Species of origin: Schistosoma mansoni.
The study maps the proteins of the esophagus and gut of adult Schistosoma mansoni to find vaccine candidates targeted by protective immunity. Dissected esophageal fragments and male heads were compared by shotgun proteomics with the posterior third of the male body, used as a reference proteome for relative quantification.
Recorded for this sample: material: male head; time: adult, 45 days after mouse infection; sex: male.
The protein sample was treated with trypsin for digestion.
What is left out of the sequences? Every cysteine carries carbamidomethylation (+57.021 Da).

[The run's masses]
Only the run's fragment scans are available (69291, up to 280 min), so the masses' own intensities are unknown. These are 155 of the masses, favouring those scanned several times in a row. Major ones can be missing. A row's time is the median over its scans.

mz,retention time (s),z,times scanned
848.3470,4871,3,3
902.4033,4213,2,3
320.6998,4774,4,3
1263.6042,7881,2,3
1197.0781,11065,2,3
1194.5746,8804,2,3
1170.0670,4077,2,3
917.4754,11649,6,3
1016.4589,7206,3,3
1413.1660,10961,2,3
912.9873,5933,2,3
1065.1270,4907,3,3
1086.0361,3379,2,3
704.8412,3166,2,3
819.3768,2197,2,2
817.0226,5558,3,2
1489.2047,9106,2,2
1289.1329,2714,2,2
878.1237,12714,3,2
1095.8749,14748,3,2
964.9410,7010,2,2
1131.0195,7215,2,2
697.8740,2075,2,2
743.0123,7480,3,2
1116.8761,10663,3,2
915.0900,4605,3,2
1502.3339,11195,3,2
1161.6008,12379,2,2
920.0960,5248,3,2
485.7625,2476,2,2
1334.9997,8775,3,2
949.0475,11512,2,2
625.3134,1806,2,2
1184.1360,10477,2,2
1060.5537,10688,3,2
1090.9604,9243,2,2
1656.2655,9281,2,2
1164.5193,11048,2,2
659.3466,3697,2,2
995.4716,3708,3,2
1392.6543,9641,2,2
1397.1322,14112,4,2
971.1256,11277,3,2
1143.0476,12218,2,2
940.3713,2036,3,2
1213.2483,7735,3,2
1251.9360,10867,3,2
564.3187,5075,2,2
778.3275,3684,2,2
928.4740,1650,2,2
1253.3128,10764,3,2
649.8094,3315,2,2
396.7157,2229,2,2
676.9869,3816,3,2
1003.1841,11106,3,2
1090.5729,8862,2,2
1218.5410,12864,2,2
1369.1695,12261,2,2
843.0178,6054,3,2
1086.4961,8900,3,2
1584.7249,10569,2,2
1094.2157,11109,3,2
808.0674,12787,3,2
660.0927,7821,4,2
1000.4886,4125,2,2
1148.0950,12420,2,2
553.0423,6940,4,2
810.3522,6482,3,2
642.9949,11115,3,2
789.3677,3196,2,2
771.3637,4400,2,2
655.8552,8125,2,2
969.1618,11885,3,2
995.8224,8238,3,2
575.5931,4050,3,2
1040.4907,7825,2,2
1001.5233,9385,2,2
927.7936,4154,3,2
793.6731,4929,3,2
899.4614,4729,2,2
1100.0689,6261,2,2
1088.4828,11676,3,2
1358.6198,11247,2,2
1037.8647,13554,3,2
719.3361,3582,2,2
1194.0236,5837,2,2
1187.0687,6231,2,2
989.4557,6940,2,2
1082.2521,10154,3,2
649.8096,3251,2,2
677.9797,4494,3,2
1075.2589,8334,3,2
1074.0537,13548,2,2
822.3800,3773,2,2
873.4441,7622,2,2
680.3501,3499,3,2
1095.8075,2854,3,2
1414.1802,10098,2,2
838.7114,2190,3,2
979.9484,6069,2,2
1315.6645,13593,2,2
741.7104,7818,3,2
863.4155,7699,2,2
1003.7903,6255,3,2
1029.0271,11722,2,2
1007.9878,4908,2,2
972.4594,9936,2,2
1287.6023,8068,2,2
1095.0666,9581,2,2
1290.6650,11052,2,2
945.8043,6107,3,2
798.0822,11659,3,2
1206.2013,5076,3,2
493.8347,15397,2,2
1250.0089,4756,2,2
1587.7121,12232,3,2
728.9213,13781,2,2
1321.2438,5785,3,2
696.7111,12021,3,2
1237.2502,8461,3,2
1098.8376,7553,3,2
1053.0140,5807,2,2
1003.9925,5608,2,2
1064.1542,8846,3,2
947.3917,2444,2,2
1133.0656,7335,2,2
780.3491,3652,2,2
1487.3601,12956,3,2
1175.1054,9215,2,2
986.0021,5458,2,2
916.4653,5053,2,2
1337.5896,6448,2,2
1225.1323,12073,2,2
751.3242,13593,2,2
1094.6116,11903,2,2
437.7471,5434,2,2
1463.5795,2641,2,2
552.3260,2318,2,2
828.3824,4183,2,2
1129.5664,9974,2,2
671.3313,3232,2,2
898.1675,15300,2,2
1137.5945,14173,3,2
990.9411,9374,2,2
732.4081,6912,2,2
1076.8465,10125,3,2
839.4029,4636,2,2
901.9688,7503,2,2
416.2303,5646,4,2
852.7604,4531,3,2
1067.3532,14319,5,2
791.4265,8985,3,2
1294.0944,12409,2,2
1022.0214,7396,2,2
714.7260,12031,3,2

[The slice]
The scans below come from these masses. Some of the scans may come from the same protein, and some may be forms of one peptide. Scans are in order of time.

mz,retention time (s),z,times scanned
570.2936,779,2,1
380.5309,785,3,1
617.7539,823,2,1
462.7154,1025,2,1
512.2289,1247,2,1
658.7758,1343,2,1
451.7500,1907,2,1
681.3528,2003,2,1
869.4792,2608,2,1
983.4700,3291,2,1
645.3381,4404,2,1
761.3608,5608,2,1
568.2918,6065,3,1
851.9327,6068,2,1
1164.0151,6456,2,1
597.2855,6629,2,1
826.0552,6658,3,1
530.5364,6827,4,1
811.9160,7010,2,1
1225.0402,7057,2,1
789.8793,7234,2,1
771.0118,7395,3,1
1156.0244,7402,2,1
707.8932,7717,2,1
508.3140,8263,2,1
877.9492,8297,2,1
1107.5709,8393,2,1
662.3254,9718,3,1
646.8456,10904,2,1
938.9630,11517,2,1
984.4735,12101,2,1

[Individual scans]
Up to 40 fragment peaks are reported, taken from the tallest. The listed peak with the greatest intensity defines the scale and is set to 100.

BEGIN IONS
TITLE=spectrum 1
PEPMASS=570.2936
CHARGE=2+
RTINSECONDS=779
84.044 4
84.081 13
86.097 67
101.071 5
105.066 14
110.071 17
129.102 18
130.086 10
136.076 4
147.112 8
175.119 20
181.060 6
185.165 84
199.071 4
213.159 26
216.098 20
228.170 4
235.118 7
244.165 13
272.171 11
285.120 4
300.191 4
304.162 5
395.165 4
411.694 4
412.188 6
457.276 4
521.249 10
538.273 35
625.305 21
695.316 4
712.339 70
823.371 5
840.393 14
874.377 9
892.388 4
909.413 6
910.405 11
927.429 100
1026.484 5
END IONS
Match: LVSQSSPHER - almost certain
Source protein: SPARC_Ca_bdg domain-containing protein (A0A3Q0KSU7)
Peak assignments:
ion	m/z
y1	175.119
y2	304.162
y4	538.273
y5	625.305
y6	712.339
y7	840.393
y8	927.429
y9	1026.484
b2	213.159
b3	300.191
y4-NH3	521.249
y6-NH3	695.316
y7-NH3	823.371
y7-H2O^2	411.694
y7-NH3^2	412.188
y8-H2O	909.413
y8-NH3	910.405
a2	185.165
int(SQ)	216.098
int(PH)	235.118
immonium E-H2O	84.044
immonium L/I	86.097
immonium Q	101.071
immonium H	110.071

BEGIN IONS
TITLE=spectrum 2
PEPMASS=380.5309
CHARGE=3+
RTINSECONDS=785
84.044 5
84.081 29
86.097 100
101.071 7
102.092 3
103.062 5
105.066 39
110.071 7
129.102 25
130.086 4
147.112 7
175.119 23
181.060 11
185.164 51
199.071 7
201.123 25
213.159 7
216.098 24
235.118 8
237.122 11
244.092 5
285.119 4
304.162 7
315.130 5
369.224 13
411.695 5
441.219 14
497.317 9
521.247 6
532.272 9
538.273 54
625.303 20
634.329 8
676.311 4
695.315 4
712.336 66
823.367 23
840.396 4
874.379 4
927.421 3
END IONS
The same neutral mass as scan 1, at another charge and at about the same time. Shared peaks include that scan's b2, y1, y2, y4, y5, y6, y7 and y8.
Match: LVSQSSPHER - almost certain
Source protein: SPARC_Ca_bdg domain-containing protein (A0A3Q0KSU7)
Peak assignments:
ion	m/z
y1	175.119
y2	304.162
y3	441.219
y4	538.273
y5	625.303
y6	712.336
y7	840.396
y8	927.421
b2	213.159
y4-NH3	521.247
y6-NH3	695.315
y7-NH3	823.367
y7-H2O^2	411.695
a2	185.164
int(SQ)	216.098
int(PH)	235.118
immonium E-H2O	84.044
immonium L/I	86.097
immonium Q	101.071
immonium H	110.071

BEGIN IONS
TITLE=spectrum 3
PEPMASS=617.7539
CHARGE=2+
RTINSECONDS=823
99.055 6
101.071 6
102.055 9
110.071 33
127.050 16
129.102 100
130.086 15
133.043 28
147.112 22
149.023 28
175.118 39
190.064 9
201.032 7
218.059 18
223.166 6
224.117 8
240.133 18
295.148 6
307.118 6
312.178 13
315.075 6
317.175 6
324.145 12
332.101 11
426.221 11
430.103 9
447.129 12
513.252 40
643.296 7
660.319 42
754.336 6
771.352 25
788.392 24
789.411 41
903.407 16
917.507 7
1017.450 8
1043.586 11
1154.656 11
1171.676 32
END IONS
Match: CGNDQFSNHR - almost certain
Source protein: SPARC_Ca_bdg domain-containing protein (A0A3Q0KSU7)
Peak assignments:
ion	m/z
y1	175.118
y2	312.178
y3	426.221
y4	513.252
y5	660.319
y7	903.407
y8	1017.450
b2	218.059
b3	332.101
b4	447.129
y2-NH3	295.148
y5-NH3	643.296
y6-NH3	771.352
b3-NH3	315.075
b4-NH3	430.103
a1	133.043
a2	190.064
immonium Q	101.071
immonium H	110.071

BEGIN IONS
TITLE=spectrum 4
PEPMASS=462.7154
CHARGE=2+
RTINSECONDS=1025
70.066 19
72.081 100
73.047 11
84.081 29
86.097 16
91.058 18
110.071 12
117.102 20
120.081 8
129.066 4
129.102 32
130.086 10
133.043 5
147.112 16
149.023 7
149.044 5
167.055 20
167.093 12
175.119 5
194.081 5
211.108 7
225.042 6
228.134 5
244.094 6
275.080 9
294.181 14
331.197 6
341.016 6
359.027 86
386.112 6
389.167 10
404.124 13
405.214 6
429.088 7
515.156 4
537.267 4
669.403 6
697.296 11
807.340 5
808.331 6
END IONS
Match: VQCNEFK - almost certain
Source protein: SPARC_Ca_bdg domain-containing protein (A0A3Q0KSU7)
Peak assignments:
ion	m/z
y1	147.112
y2	294.181
y4	537.267
y5	697.296
b2	228.134
y1-H2O	129.102
y1-NH3	130.086
y3-H2O	405.214
y6-H2O	807.340
y6-NH3	808.331
b2-NH3	211.108
int(CNE-H2O)	386.112
int(CNE)	404.124
immonium V	72.081
immonium K-NH3	84.081
immonium F	120.081
immonium C(cam)	133.043

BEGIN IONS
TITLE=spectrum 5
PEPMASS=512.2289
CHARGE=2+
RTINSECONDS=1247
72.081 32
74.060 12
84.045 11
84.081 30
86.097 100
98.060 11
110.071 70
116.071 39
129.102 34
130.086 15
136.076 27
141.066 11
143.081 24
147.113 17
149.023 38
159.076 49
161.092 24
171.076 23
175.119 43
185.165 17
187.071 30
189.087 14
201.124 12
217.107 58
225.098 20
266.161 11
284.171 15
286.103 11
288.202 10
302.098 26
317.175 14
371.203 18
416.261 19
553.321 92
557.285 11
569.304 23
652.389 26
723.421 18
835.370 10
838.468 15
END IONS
Match: STDYWSHK - almost certain
Source protein: Glyoxalase domain-containing protein 4 (A0A3Q0KBH1)
Peak assignments:
ion	m/z
y1	147.113
y2	284.171
y3	371.203
y4	557.285
y6	835.370
b2	189.087
y1-H2O	129.102
y1-NH3	130.086
y2-H2O	266.161
b2-H2O	171.076
b3-H2O	286.103
a2	161.092
immonium T	74.060
immonium K-NH3	84.081
immonium H	110.071
immonium Y	136.076

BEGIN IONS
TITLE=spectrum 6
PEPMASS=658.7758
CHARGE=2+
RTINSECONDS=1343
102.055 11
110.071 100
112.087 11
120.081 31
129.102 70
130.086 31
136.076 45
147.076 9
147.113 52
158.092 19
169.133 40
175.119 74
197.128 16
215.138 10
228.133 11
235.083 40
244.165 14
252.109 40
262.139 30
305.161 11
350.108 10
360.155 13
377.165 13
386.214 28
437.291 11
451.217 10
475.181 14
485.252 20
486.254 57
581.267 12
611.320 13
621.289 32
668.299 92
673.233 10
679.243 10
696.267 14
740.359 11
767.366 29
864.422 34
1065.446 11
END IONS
Match: NHDTNNPFDDK - almost certain
Source protein: Putative membrane traffic protein (G4V9S3)
Peak assignments:
ion	m/z
y1	147.113
y2	262.139
y3	377.165
y5	621.289
y9	1065.446
b2	252.109
b6	696.267
y1-H2O	129.102
y1-NH3	130.086
b2-NH3	235.083
b3-NH3	350.108
b6-NH3	679.243
int(PFD)	360.155
int(PFDD)	475.181
immonium H	110.071
immonium F	120.081

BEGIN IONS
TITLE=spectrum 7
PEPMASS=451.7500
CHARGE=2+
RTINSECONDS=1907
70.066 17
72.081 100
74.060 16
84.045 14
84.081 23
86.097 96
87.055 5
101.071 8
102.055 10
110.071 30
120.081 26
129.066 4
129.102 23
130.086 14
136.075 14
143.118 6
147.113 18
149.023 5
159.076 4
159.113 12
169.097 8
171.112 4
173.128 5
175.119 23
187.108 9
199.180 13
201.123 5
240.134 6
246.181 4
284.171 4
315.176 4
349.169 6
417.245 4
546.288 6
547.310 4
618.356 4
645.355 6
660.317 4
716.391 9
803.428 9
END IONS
Match: KEVEEIR - almost certain
Source protein: Meiosis-specific nuclear structural protein 1 (A0A3Q0KH68)
Peak assignments:
ion	m/z
y1	175.119
y3	417.245
y4	546.288
y5	645.355
b2-H2O	240.134
immonium V	72.081
immonium E-H2O	84.045
immonium K-NH3	84.081
immonium L/I	86.097
immonium E	102.055

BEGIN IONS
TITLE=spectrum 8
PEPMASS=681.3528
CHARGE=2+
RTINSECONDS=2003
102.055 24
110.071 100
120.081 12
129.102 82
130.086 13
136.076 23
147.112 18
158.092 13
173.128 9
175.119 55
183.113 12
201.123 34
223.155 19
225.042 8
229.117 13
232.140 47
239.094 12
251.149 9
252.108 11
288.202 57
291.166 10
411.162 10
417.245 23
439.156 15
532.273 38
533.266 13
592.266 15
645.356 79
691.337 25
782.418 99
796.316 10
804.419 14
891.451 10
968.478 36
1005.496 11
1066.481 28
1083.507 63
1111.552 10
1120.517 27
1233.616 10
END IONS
Match: KLDNSIVSSAN[Deamidated]GR - almost certain
Source protein: Putative membrane traffic protein (G4V9S3)
Peak assignments:
ion	m/z
y1	175.119
y2	232.140
y6	592.266
y7	691.337
y8	804.419
y9	891.451
y10	1005.496
y11	1120.517
y12	1233.616
y1-NH3	158.092

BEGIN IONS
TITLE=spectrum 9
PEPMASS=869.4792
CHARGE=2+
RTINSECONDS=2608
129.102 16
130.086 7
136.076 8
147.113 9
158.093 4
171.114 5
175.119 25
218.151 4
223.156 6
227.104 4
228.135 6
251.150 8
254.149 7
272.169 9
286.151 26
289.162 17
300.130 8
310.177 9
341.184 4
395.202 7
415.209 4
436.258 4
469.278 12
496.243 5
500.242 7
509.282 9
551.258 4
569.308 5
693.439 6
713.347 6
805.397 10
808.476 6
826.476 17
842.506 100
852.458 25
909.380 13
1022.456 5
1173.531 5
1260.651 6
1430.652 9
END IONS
Match: KVHILQQDTLNTEAK - about even
Source protein: Hemicentin-1 (A0A5K4FDL1), if the peptide is right
Peak assignments:
ion	m/z
y1	147.113
y2	218.151
y11	1260.651
y1-H2O	129.102
y1-NH3	130.086

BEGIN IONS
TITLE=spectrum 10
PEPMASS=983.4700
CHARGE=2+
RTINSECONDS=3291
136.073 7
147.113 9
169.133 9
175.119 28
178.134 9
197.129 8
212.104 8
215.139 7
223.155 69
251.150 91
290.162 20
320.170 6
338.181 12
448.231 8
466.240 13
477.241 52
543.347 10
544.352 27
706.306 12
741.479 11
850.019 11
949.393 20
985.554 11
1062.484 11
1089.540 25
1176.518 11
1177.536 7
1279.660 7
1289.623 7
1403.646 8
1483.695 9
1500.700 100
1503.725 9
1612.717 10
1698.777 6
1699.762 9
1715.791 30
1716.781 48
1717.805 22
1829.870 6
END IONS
Match: HLSQPNLNINENDSTNR - almost certain
Source protein: CLASP_N domain-containing protein (A0A3Q0KPP7)
Peak assignments:
ion	m/z
y1	175.119
y4	477.241
y6	706.306
y8	949.393
y9	1062.484
y10	1176.518
y12	1403.646
y13	1500.700
y15	1715.791
b2	251.150
b3	338.181
b4	466.240
y15-NH3	1698.777
b3-H2O	320.170
b4-H2O	448.231
a2	223.155
int(PN)	212.104
y15 isotope	1716.781

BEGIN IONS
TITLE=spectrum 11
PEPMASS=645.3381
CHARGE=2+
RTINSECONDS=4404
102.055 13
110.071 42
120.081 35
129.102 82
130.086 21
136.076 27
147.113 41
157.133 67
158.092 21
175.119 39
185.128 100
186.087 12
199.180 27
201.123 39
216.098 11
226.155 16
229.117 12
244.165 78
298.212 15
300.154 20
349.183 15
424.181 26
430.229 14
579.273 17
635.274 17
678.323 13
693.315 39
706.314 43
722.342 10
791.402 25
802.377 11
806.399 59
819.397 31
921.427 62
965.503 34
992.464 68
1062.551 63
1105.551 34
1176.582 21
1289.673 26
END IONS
Match: IALADLNTESSR - almost certain
Source protein: Putative membrane traffic protein (G4V9S3)
Peak assignments:
ion	m/z
y1	175.119
y3	349.183
y5	579.273
y6	693.315
y7	806.399
y8	921.427
y9	992.464
y10	1105.551
y11	1176.582
b2	185.128
b3	298.212
y1-NH3	158.092
a2	157.133
p	1289.673
int(DL-CO)	201.123
int(NT)	216.098
int(DL)	229.117
int(LAD)	300.154
immonium E	102.055

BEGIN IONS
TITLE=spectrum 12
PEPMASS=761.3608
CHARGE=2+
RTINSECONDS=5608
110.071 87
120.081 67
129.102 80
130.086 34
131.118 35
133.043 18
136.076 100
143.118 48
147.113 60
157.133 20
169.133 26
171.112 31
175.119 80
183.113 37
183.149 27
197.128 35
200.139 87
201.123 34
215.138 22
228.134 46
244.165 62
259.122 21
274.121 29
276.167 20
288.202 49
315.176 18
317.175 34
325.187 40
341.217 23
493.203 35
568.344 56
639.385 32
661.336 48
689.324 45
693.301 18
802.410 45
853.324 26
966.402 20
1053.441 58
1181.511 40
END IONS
Match: NLIQSLCCGAETR - almost certain
Source protein: non-specific serine/threonine protein kinase (A0A3Q0KJX5)
Peak assignments:
ion	m/z
y1	175.119
y2	276.167
y6	693.301
y7	853.324
y8	966.402
y9	1053.441
y10	1181.511
b2	228.134
b3	341.217
a2	200.139
immonium C(cam)	133.043

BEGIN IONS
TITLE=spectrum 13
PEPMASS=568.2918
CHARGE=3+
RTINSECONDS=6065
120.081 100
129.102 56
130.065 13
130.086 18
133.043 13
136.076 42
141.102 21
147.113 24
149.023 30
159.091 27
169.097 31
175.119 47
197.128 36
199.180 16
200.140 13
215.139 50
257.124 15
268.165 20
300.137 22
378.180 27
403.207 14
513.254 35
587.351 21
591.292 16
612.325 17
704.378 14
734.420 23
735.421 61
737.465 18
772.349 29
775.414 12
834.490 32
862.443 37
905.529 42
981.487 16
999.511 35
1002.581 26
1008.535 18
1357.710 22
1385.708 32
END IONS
Match: EIFNSLHSALNVCAK - almost certain
Source protein: Putative membrane traffic protein (G4V9S3)
Peak assignments:
ion	m/z
y1	147.113
y3	378.180
y5	591.292
y6	704.378
y7	775.414
y8	862.443
y9	999.511
y1-H2O	129.102
y1-NH3	130.086
y2-H2O	200.140
b9-H2O	981.487
a2	215.139
immonium F	120.081
immonium C(cam)	133.043

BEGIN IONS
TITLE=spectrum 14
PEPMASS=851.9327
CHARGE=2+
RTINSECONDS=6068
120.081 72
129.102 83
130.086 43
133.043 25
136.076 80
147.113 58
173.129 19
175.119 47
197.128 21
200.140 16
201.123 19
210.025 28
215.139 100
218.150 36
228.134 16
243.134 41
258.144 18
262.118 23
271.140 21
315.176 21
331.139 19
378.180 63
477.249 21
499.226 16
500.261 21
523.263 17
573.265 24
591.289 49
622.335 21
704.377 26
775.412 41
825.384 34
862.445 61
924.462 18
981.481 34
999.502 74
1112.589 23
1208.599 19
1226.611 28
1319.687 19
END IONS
Same neutral mass as scan 13, in a different charge state and at about the same time. The peaks in common include scan 13's y1, y3, y6, y7 and y8.
Match: EIFNSLHSALNVCAK - almost certain
Source protein: Putative membrane traffic protein (G4V9S3)
Peak assignments:
ion	m/z
y1	147.113
y2	218.150
y3	378.180
y4	477.249
y6	704.377
y7	775.412
y8	862.445
y9^2	500.261
b2	243.134
b11	1226.611
y1-H2O	129.102
y1-NH3	130.086
y2-H2O	200.140
y2-NH3	201.123
b5-H2O	573.265
b9-H2O	981.481
b11-H2O	1208.599
a2	215.139
int(LN)	228.134
int(FN)	262.118
immonium F	120.081
immonium C(cam)	133.043

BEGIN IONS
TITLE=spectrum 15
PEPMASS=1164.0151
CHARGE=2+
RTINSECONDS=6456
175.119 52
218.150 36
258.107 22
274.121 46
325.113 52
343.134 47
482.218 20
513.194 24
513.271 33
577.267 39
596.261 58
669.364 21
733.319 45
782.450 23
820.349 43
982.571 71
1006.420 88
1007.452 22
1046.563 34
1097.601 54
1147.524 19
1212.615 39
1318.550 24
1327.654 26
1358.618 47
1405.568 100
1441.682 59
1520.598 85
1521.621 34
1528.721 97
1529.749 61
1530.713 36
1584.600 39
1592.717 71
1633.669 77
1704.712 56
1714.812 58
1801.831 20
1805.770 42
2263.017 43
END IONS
Match: WSSTSWSNDDDSLLRPM[Oxidation]DAK - highly likely
Source protein: SPARC_Ca_bdg domain-containing protein (A0A3Q0KSU7)
Peak assignments:
ion	m/z
y2	218.150
y5	577.267
y9	1046.563
y14	1592.717
b2	274.121
y6-CH4SO	669.364
y7-CH4SO	782.450
y9-CH4SO	982.571
y11-CH4SO	1212.615
y12-CH4SO	1327.654
y13-CH4SO	1441.682
y14-CH4SO	1528.721
y16-CH4SO	1801.831
Looks chimeric with: DGTSVTAIDSNM[Oxidation]DWSHNFCR, charge 2, m/z 1164.98; its peaks: y1 175.119, y3 482.218, y4 596.261, y5 733.319, y6 820.349, y12 1584.600

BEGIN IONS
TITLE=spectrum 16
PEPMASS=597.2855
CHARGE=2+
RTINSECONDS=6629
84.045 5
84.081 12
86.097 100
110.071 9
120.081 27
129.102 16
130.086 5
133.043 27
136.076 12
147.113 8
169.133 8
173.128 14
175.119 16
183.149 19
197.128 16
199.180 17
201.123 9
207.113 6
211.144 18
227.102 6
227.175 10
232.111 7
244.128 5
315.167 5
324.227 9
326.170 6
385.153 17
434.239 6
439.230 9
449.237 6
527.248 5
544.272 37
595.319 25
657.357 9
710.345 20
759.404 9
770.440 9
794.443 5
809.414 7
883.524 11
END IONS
Match: [Gln->pyro-Glu]-QLCVDGVTYR - almost certain
Source protein: SPARC_Ca_bdg domain-containing protein (A0A3Q0KSU7)
Peak assignments:
ion	m/z
y1	175.119
y3	439.230
y5	595.319
y6	710.345
y7	809.414
b3	385.153
b2-H2O	207.113
a1	84.045
a2	197.128
int(VT-CO)	173.128
int(VT)	201.123
immonium L/I	86.097
immonium C(cam)	133.043
immonium Y	136.076
Looks chimeric with: VPLLLLPNGEK, charge 2, m/z 596.87; its peaks: y1 147.113, y5 544.272, y6 657.357, y7 770.440, y8 883.524

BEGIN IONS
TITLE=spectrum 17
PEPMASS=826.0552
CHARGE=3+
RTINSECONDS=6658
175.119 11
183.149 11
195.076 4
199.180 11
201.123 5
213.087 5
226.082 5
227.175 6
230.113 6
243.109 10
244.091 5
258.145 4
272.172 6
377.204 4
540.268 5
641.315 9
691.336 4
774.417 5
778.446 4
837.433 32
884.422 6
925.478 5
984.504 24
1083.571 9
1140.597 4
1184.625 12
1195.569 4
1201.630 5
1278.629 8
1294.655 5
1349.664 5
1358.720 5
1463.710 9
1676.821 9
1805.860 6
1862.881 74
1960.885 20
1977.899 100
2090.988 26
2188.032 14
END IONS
Match: SSNPLN[Deamidated]GENVNAFMVSQEERPR - more likely than not; SSN[Deamidated]PLNGENVNAFMVSQEERPR - less likely
Localization is not certain.
Source protein: CLASP_N domain-containing protein (A0A3Q0KPP7)
Peak assignments for the leading candidate:
ion	m/z
y1	175.119
y2	272.172
y10	1278.629
y11	1349.664
y12	1463.710
y14	1676.821
y15	1805.860
y16	1862.881
y17	1977.899
y18	2090.988
y19	2188.032
y7-NH3	884.422
y17-NH3	1960.885
int(EN-H2O)	226.082
int(EN)	244.091

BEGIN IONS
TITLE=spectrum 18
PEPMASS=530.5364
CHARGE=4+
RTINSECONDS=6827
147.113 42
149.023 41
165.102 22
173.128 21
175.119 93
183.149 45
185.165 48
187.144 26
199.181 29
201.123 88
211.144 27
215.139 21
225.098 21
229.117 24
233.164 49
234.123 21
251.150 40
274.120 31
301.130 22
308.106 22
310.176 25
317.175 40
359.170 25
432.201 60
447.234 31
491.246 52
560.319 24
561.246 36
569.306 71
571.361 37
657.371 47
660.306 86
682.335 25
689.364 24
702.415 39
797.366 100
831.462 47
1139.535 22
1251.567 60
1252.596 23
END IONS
Match: IGKPFNPLLGETYELHYK - highly likely
Source protein: Oxysterol-binding protein (A0A3Q0KP38)
Peak assignments:
ion	m/z
y1	147.113
y2	310.176
y3	447.234
y4	560.319
y5	689.364
y9	1139.535
b6	657.371

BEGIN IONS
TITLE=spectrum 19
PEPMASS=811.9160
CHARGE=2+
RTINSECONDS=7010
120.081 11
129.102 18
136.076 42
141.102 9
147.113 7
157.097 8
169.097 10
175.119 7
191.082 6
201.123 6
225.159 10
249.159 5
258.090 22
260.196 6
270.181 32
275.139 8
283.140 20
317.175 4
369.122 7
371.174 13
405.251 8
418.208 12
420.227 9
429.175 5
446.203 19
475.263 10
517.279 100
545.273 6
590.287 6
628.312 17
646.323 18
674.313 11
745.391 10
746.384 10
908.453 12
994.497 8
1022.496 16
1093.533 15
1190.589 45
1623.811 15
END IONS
Match: VGLYPANYVEPCLK - almost certain
Source protein: Putative membrane traffic protein (G4V9S3)
Peak assignments:
ion	m/z
y1	147.113
y2	260.196
y3	420.227
y4	517.279
y5	646.323
y6	745.391
y7	908.453
y8	1022.496
y9	1093.533
y10	1190.589
b2	157.097
b3	270.181
y5-H2O	628.312
a2	129.102
int(PA-CO)	141.102
int(PA)	169.097
int(PC)	258.090
int(PAN)	283.140
int(PCL)	371.174
int(YPAN)	446.203
int(PANYV)	545.273
int(PANYVE)	674.313
immonium Y	136.076

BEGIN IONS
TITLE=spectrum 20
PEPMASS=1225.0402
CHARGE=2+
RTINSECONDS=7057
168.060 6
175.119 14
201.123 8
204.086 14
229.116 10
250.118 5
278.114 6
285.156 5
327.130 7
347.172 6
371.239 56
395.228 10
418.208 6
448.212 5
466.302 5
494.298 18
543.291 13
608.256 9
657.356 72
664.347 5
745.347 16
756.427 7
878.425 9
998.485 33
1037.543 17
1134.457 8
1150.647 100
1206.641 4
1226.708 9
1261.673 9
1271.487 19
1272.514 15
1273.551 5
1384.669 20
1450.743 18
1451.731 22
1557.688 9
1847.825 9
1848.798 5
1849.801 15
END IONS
Match: VEAPGGYAFWVHNCDSDGDPVR via the M+1 peak - highly likely
Source protein: Glyoxalase domain-containing protein 4 (A0A3Q0KBH1)
Peak assignments:
ion	m/z
y1	175.119
y3	371.239
y5	543.291
y10	1134.457
y11	1271.487
b2	229.116
b8	745.347
a2	201.123
int(GGY)	278.114

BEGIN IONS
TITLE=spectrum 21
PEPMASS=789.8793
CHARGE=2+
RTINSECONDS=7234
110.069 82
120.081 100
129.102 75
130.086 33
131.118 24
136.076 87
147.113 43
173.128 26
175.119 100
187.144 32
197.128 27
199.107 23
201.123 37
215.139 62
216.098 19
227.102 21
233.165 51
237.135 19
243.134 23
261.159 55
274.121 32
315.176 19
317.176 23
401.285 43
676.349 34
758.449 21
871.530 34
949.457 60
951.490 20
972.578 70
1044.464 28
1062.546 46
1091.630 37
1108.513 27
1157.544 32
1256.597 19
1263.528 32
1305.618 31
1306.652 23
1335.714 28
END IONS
Match: LCNELCLMIQER - highly likely
Source protein: Putative membrane traffic protein (G4V9S3)
Peak assignments:
ion	m/z
y1	175.119
y5	676.349
y7	949.457
y8	1062.546
y10	1305.618
b2	274.121

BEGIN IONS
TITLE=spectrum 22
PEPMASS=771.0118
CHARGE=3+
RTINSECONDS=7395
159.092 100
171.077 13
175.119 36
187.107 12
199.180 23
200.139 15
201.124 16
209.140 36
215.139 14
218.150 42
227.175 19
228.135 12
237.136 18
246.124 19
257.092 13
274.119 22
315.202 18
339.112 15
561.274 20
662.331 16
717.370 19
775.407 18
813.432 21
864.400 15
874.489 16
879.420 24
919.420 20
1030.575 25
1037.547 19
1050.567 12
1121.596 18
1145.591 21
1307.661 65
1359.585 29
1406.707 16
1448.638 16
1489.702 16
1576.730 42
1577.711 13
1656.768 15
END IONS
Compared with scan 15, the neutral mass is about 16.00 Da lighter. Shared peaks include that scan's b2 and y2. Shifted by that mass: scan 15's y5 to 561.274, y9 to 1030.575, y14 to 1576.730.
Match: WSSTSWSNDDDSLLRPMDAK - highly likely
Source protein: SPARC_Ca_bdg domain-containing protein (A0A3Q0KSU7)
Peak assignments:
ion	m/z
y2	218.150
y5	561.274
y6	717.370
y9	1030.575
y10	1145.591
y13	1489.702
y14	1576.730
b2	274.119
y2-H2O	200.139
y2-NH3	201.124
y7-NH3	813.432
a2	246.124
immonium W	159.092

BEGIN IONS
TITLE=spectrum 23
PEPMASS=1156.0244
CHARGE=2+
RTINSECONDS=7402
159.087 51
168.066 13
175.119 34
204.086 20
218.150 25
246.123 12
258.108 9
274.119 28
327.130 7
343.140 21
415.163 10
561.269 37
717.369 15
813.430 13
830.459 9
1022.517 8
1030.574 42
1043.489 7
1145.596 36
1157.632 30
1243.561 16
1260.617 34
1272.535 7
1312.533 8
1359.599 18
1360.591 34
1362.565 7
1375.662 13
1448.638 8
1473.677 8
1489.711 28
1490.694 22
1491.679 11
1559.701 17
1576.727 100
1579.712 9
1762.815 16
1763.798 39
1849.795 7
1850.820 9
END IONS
Same neutral mass as scan 22, in a different charge state and at about the same time. The peaks in common include scan 22's b2, y2, y5, y6, y9, y10, y13 and y14.
Match: WSSTSWSNDDDSLLRPMDAK - highly likely
Source protein: SPARC_Ca_bdg domain-containing protein (A0A3Q0KSU7)
Peak assignments:
ion	m/z
y2	218.150
y5	561.269
y6	717.369
y7	830.459
y9	1030.574
y10	1145.596
y11	1260.617
y12	1375.662
y13	1489.711
y14	1576.727
y15	1762.815
b2	274.119
y7-NH3	813.430
y14-NH3	1559.701
b3-H2O	343.140
a2	246.123
int(PMDA)	415.163

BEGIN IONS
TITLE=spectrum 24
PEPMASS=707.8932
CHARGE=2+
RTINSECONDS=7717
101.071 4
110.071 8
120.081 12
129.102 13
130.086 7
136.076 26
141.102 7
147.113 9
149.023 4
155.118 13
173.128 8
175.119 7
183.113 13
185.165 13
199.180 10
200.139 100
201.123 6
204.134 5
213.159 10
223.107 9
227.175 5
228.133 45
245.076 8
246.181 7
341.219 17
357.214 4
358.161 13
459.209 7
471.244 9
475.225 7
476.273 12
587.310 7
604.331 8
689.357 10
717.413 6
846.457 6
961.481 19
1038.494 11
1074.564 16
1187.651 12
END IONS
Match: NILIDEIQTEVK - almost certain
Source protein: Putative membrane traffic protein (G4V9S3)
Peak assignments:
ion	m/z
y1	147.113
y2	246.181
y4	476.273
y5	604.331
y6	717.413
y7	846.457
y8	961.481
y9	1074.564
y10	1187.651
b2	228.133
b3	341.219
y1-H2O	129.102
y1-NH3	130.086
y3-H2O	357.214
a2	200.139
int(IL-CO)	199.180
int(IL)	227.175
int(DE)	245.076
int(IDE)	358.161
int(LIDE)	471.244
immonium Q	101.071

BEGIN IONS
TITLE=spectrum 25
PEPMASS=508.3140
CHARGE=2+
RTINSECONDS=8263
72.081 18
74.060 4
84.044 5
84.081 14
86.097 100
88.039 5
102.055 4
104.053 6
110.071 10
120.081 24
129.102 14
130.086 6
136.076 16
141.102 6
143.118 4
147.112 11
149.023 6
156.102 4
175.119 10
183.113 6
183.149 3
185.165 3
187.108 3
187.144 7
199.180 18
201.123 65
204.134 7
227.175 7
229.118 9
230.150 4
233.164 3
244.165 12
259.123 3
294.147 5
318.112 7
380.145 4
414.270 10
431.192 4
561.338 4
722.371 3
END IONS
Match: LLIDFPLGK - almost certain
Source protein: Transmembrane protein 115 (G4VLJ1)
Peak assignments:
ion	m/z
y1	147.112
y2	204.134
y4	414.270
y5	561.338
b2	227.175
y1-H2O	129.102
y1-NH3	130.086
y2-NH3	187.108
a2	199.180
int(ID-CO)	201.123
int(ID)	229.118
immonium K-NH3	84.081
immonium L/I	86.097
immonium D	88.039
immonium F	120.081

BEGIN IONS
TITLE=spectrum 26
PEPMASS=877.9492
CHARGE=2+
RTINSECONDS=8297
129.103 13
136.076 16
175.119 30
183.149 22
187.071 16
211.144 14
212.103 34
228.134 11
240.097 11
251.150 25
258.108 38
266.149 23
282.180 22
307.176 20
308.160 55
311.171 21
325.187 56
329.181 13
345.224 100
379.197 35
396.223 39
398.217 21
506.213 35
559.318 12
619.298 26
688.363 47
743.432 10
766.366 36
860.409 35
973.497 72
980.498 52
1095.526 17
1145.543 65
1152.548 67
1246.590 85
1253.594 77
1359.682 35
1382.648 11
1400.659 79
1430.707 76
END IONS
Match: NPIALTGDLGDEVDGLR - almost certain
Source protein: CLASP_N domain-containing protein (A0A3Q0KPP7)
Peak assignments:
ion	m/z
y1	175.119
y3	345.224
y5	559.318
y6	688.363
y8	860.409
y9	973.497
y11	1145.543
y12	1246.590
y13	1359.682
y14	1430.707
b2	212.103
b3	325.187
b4	396.223
b3-H2O	307.176
b3-NH3	308.160
b4-NH3	379.197
int(PI-CO)	183.149
int(PI)	211.144
int(PIA)	282.180
Looks chimeric with: EGAVFTGDTLFLGGCGR, charge 2, m/z 878.92; its peaks: b2 187.071, b3 258.108, y5 506.213, y6 619.298, y7 766.366, y9 980.498, y10 1095.526, y11 1152.548, y12 1253.594, y13 1400.659

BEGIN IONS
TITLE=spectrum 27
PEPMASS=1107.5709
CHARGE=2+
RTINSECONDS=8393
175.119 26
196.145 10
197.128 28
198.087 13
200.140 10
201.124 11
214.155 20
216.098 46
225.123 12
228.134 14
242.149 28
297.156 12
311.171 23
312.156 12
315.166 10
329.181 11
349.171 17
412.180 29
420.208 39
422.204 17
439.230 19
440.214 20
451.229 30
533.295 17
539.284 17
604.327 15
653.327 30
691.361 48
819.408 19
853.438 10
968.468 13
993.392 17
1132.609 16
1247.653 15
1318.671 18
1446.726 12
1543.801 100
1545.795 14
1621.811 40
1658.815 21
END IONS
Match: QLSQVDPQADSLLQSAIASDK - almost certain
Source protein: Glyoxalase domain-containing protein 4 (A0A3Q0KBH1)
Peak assignments:
ion	m/z
y3	349.171
y4	420.208
y5	533.295
y6	604.327
y7	691.361
y8	819.408
y11	1132.609
y12	1247.653
y13	1318.671
y14	1446.726
y15	1543.801
y16	1658.815
b2	242.149
b3	329.181
b2-NH3	225.123
b3-H2O	311.171
b3-NH3	312.156
b4-H2O	439.230
b4-NH3	440.214
b5-NH3	539.284
b6-H2O	653.327
a2	214.155
int(SQ-H2O)	198.087
int(QV-CO)	200.140
int(LS)	201.124
int(SQ)	216.098
int(QV)	228.134
int(PQA)	297.156
int(SQV)	315.166
int(DPQA)	412.180

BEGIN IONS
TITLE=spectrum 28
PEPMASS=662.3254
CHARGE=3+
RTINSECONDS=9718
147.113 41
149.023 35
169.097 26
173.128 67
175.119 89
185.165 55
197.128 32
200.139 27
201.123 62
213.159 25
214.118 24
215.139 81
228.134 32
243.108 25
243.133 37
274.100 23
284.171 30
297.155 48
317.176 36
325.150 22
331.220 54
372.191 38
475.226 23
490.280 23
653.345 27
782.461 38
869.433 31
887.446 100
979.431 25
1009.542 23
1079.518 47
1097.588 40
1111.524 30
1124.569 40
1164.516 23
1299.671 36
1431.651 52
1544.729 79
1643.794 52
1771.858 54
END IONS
Match: VNGAVISYWFCELDRR - highly likely
Source protein: SPARC_Ca_bdg domain-containing protein (A0A3Q0KSU7)
Peak assignments:
ion	m/z
y1	175.119
y2	331.220
y10	1431.651
y11	1544.729
y12	1643.794
y14	1771.858
b2	214.118
y8-NH3	1164.516
b4-NH3	325.150
int(GAV)	228.134
int(NGA)	243.108

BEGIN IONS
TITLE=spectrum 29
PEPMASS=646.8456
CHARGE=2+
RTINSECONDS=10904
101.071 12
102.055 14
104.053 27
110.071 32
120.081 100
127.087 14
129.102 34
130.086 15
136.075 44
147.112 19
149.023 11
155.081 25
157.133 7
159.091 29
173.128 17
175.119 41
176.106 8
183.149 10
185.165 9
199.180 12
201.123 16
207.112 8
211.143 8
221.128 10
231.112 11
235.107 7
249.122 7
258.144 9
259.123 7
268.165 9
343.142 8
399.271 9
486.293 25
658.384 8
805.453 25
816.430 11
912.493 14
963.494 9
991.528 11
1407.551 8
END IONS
Match: LGMWFQELLR - highly likely
Source protein: SPARC_Ca_bdg domain-containing protein (A0A3Q0KSU7)
Peak assignments:
ion	m/z
y1	175.119
y5	658.384
y6	805.453
y7	991.528
immonium Q	101.071
immonium E	102.055
immonium M	104.053
immonium F	120.081
immonium W	159.091

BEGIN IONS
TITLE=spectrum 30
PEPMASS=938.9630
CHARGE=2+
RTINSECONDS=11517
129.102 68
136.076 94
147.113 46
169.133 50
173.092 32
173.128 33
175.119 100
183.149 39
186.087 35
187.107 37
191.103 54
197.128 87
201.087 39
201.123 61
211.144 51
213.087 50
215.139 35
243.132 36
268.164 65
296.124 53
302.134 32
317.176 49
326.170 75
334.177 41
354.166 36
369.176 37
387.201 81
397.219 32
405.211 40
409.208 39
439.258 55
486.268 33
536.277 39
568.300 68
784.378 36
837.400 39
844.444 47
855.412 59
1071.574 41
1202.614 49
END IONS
Match: GQVNEFMQVVEAAVEAR - highly likely
Source protein: Hemicentin-1 (A0A5K4FDL1)
Peak assignments:
ion	m/z
y1	175.119
y8	844.444
y10	1071.574
y11	1202.614
b2	186.087

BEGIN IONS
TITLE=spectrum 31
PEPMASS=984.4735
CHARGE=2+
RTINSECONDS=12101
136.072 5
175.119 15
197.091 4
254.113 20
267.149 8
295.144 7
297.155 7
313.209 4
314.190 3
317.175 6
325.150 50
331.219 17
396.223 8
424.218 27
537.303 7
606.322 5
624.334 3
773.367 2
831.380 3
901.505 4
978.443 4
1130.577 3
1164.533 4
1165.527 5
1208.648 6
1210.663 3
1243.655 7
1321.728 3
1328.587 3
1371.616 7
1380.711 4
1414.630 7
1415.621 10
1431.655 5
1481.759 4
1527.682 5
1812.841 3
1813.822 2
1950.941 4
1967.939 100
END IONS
Compared with scan 28, this peptide measures about 17.02 Da lighter. Recurring here: that scan's y1, y2 and y10. Shifted by that mass: that scan's b2 to 197.091.
Match: VN[Ammonia-loss]GAVISYWFCELDRR - more likely than not
Source protein: SPARC_Ca_bdg domain-containing protein (A0A3Q0KSU7), if the peptide is right
Peak assignments:
ion	m/z
y1	175.119
y2	331.219
y10	1431.655
b2	197.091
b3	254.113
b4	325.150
b5	424.218
b6	537.303
b7	624.334
y2-H2O	313.209
y2-NH3	314.190
y6-NH3	831.380
y7-NH3	978.443
y8-NH3	1164.533
y10-NH3	1414.630
b7-H2O	606.322
a4	297.155
a5	396.223
p	1967.939
y8-NH3 isotope	1165.527
y10-NH3 isotope	1415.621

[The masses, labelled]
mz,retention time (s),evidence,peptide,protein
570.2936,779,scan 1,LVSQSSPHER,SPARC_Ca_bdg domain-containing protein (A0A3Q0KSU7)
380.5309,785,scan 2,LVSQSSPHER,SPARC_Ca_bdg domain-containing protein (A0A3Q0KSU7)
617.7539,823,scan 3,CGNDQFSNHR,SPARC_Ca_bdg domain-containing protein (A0A3Q0KSU7)
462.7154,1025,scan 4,VQCNEFK,SPARC_Ca_bdg domain-containing protein (A0A3Q0KSU7)
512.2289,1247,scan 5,STDYWSHK,Glyoxalase domain-containing protein 4 (A0A3Q0KBH1)
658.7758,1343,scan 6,NHDTNNPFDDK,Putative membrane traffic protein (G4V9S3)
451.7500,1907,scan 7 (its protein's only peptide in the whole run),KEVEEIR,Meiosis-specific nuclear structural protein 1 (A0A3Q0KH68) (rests on one peptide)
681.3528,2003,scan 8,KLDNSIVSSAN[Deamidated]GR,Putative membrane traffic protein (G4V9S3)
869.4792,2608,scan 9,KVHILQQDTLNTEAK (uncertain),"Hemicentin-1 (A0A5K4FDL1), if the peptide is right"
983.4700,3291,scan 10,HLSQPNLNINENDSTNR,CLASP_N domain-containing protein (A0A3Q0KPP7)
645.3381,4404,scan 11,IALADLNTESSR,Putative membrane traffic protein (G4V9S3)
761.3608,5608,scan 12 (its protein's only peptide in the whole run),NLIQSLCCGAETR,non-specific serine/threonine protein kinase (A0A3Q0KJX5) (rests on one peptide)
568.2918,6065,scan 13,EIFNSLHSALNVCAK,Putative membrane traffic protein (G4V9S3)
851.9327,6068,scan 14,EIFNSLHSALNVCAK,Putative membrane traffic protein (G4V9S3)
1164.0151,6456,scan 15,WSSTSWSNDDDSLLRPM[Oxidation]DAK,SPARC_Ca_bdg domain-containing protein (A0A3Q0KSU7)
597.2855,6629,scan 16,[Gln->pyro-Glu]-QLCVDGVTYR,SPARC_Ca_bdg domain-containing protein (A0A3Q0KSU7)
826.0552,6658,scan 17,SSNPLN[Deamidated]GENVNAFMVSQEERPR (site uncertain),CLASP_N domain-containing protein (A0A3Q0KPP7)
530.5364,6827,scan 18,IGKPFNPLLGETYELHYK,Oxysterol-binding protein (A0A3Q0KP38)
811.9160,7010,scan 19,VGLYPANYVEPCLK,Putative membrane traffic protein (G4V9S3)
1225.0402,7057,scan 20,VEAPGGYAFWVHNCDSDGDPVR via the M+1 peak,Glyoxalase domain-containing protein 4 (A0A3Q0KBH1)
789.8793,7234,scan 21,LCNELCLMIQER,Putative membrane traffic protein (G4V9S3)
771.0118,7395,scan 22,WSSTSWSNDDDSLLRPMDAK,SPARC_Ca_bdg domain-containing protein (A0A3Q0KSU7)
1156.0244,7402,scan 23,WSSTSWSNDDDSLLRPMDAK,SPARC_Ca_bdg domain-containing protein (A0A3Q0KSU7)
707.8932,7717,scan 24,NILIDEIQTEVK,Putative membrane traffic protein (G4V9S3)
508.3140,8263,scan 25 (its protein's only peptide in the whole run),LLIDFPLGK,Transmembrane protein 115 (G4VLJ1) (rests on one peptide)
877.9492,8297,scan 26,NPIALTGDLGDEVDGLR,CLASP_N domain-containing protein (A0A3Q0KPP7)
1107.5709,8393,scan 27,QLSQVDPQADSLLQSAIASDK,Glyoxalase domain-containing protein 4 (A0A3Q0KBH1)
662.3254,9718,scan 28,VNGAVISYWFCELDRR,SPARC_Ca_bdg domain-containing protein (A0A3Q0KSU7)
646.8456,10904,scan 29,LGMWFQELLR,SPARC_Ca_bdg domain-containing protein (A0A3Q0KSU7)
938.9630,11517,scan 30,GQVNEFMQVVEAAVEAR,Hemicentin-1 (A0A5K4FDL1)
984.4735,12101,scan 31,VN[Ammonia-loss]GAVISYWFCELDRR (uncertain),"SPARC_Ca_bdg domain-containing protein (A0A3Q0KSU7), if the peptide is right"

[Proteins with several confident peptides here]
- Scans 1, 2, 3, 4, 15, 16, 22, 23, 28 and 29: 7 peptides of SPARC_Ca_bdg domain-containing protein (A0A3Q0KSU7). These scans cover residues 66-75, 94-103, 136-145, 148-167, 175-200 and 254-260 of its 260 residues. Scan 31 may belong here too.
- Scans 5, 20 and 27: 3 peptides of Glyoxalase domain-containing protein 4 (A0A3Q0KBH1). These scans cover residues 117-138, 150-157 and 260-280 of its 294 residues.
- Scans 6, 8, 11, 13, 14, 19, 21 and 24: 7 peptides of Putative membrane traffic protein (G4V9S3). These scans cover residues 37-48, 102-113, 212-223, 248-262, 361-384 and 482-495 of its 495 residues.
- Scans 10, 17 and 26: 3 peptides of CLASP_N domain-containing protein (A0A3Q0KPP7). These scans cover residues 110-126, 268-289 and 375-391 of its 444 residues.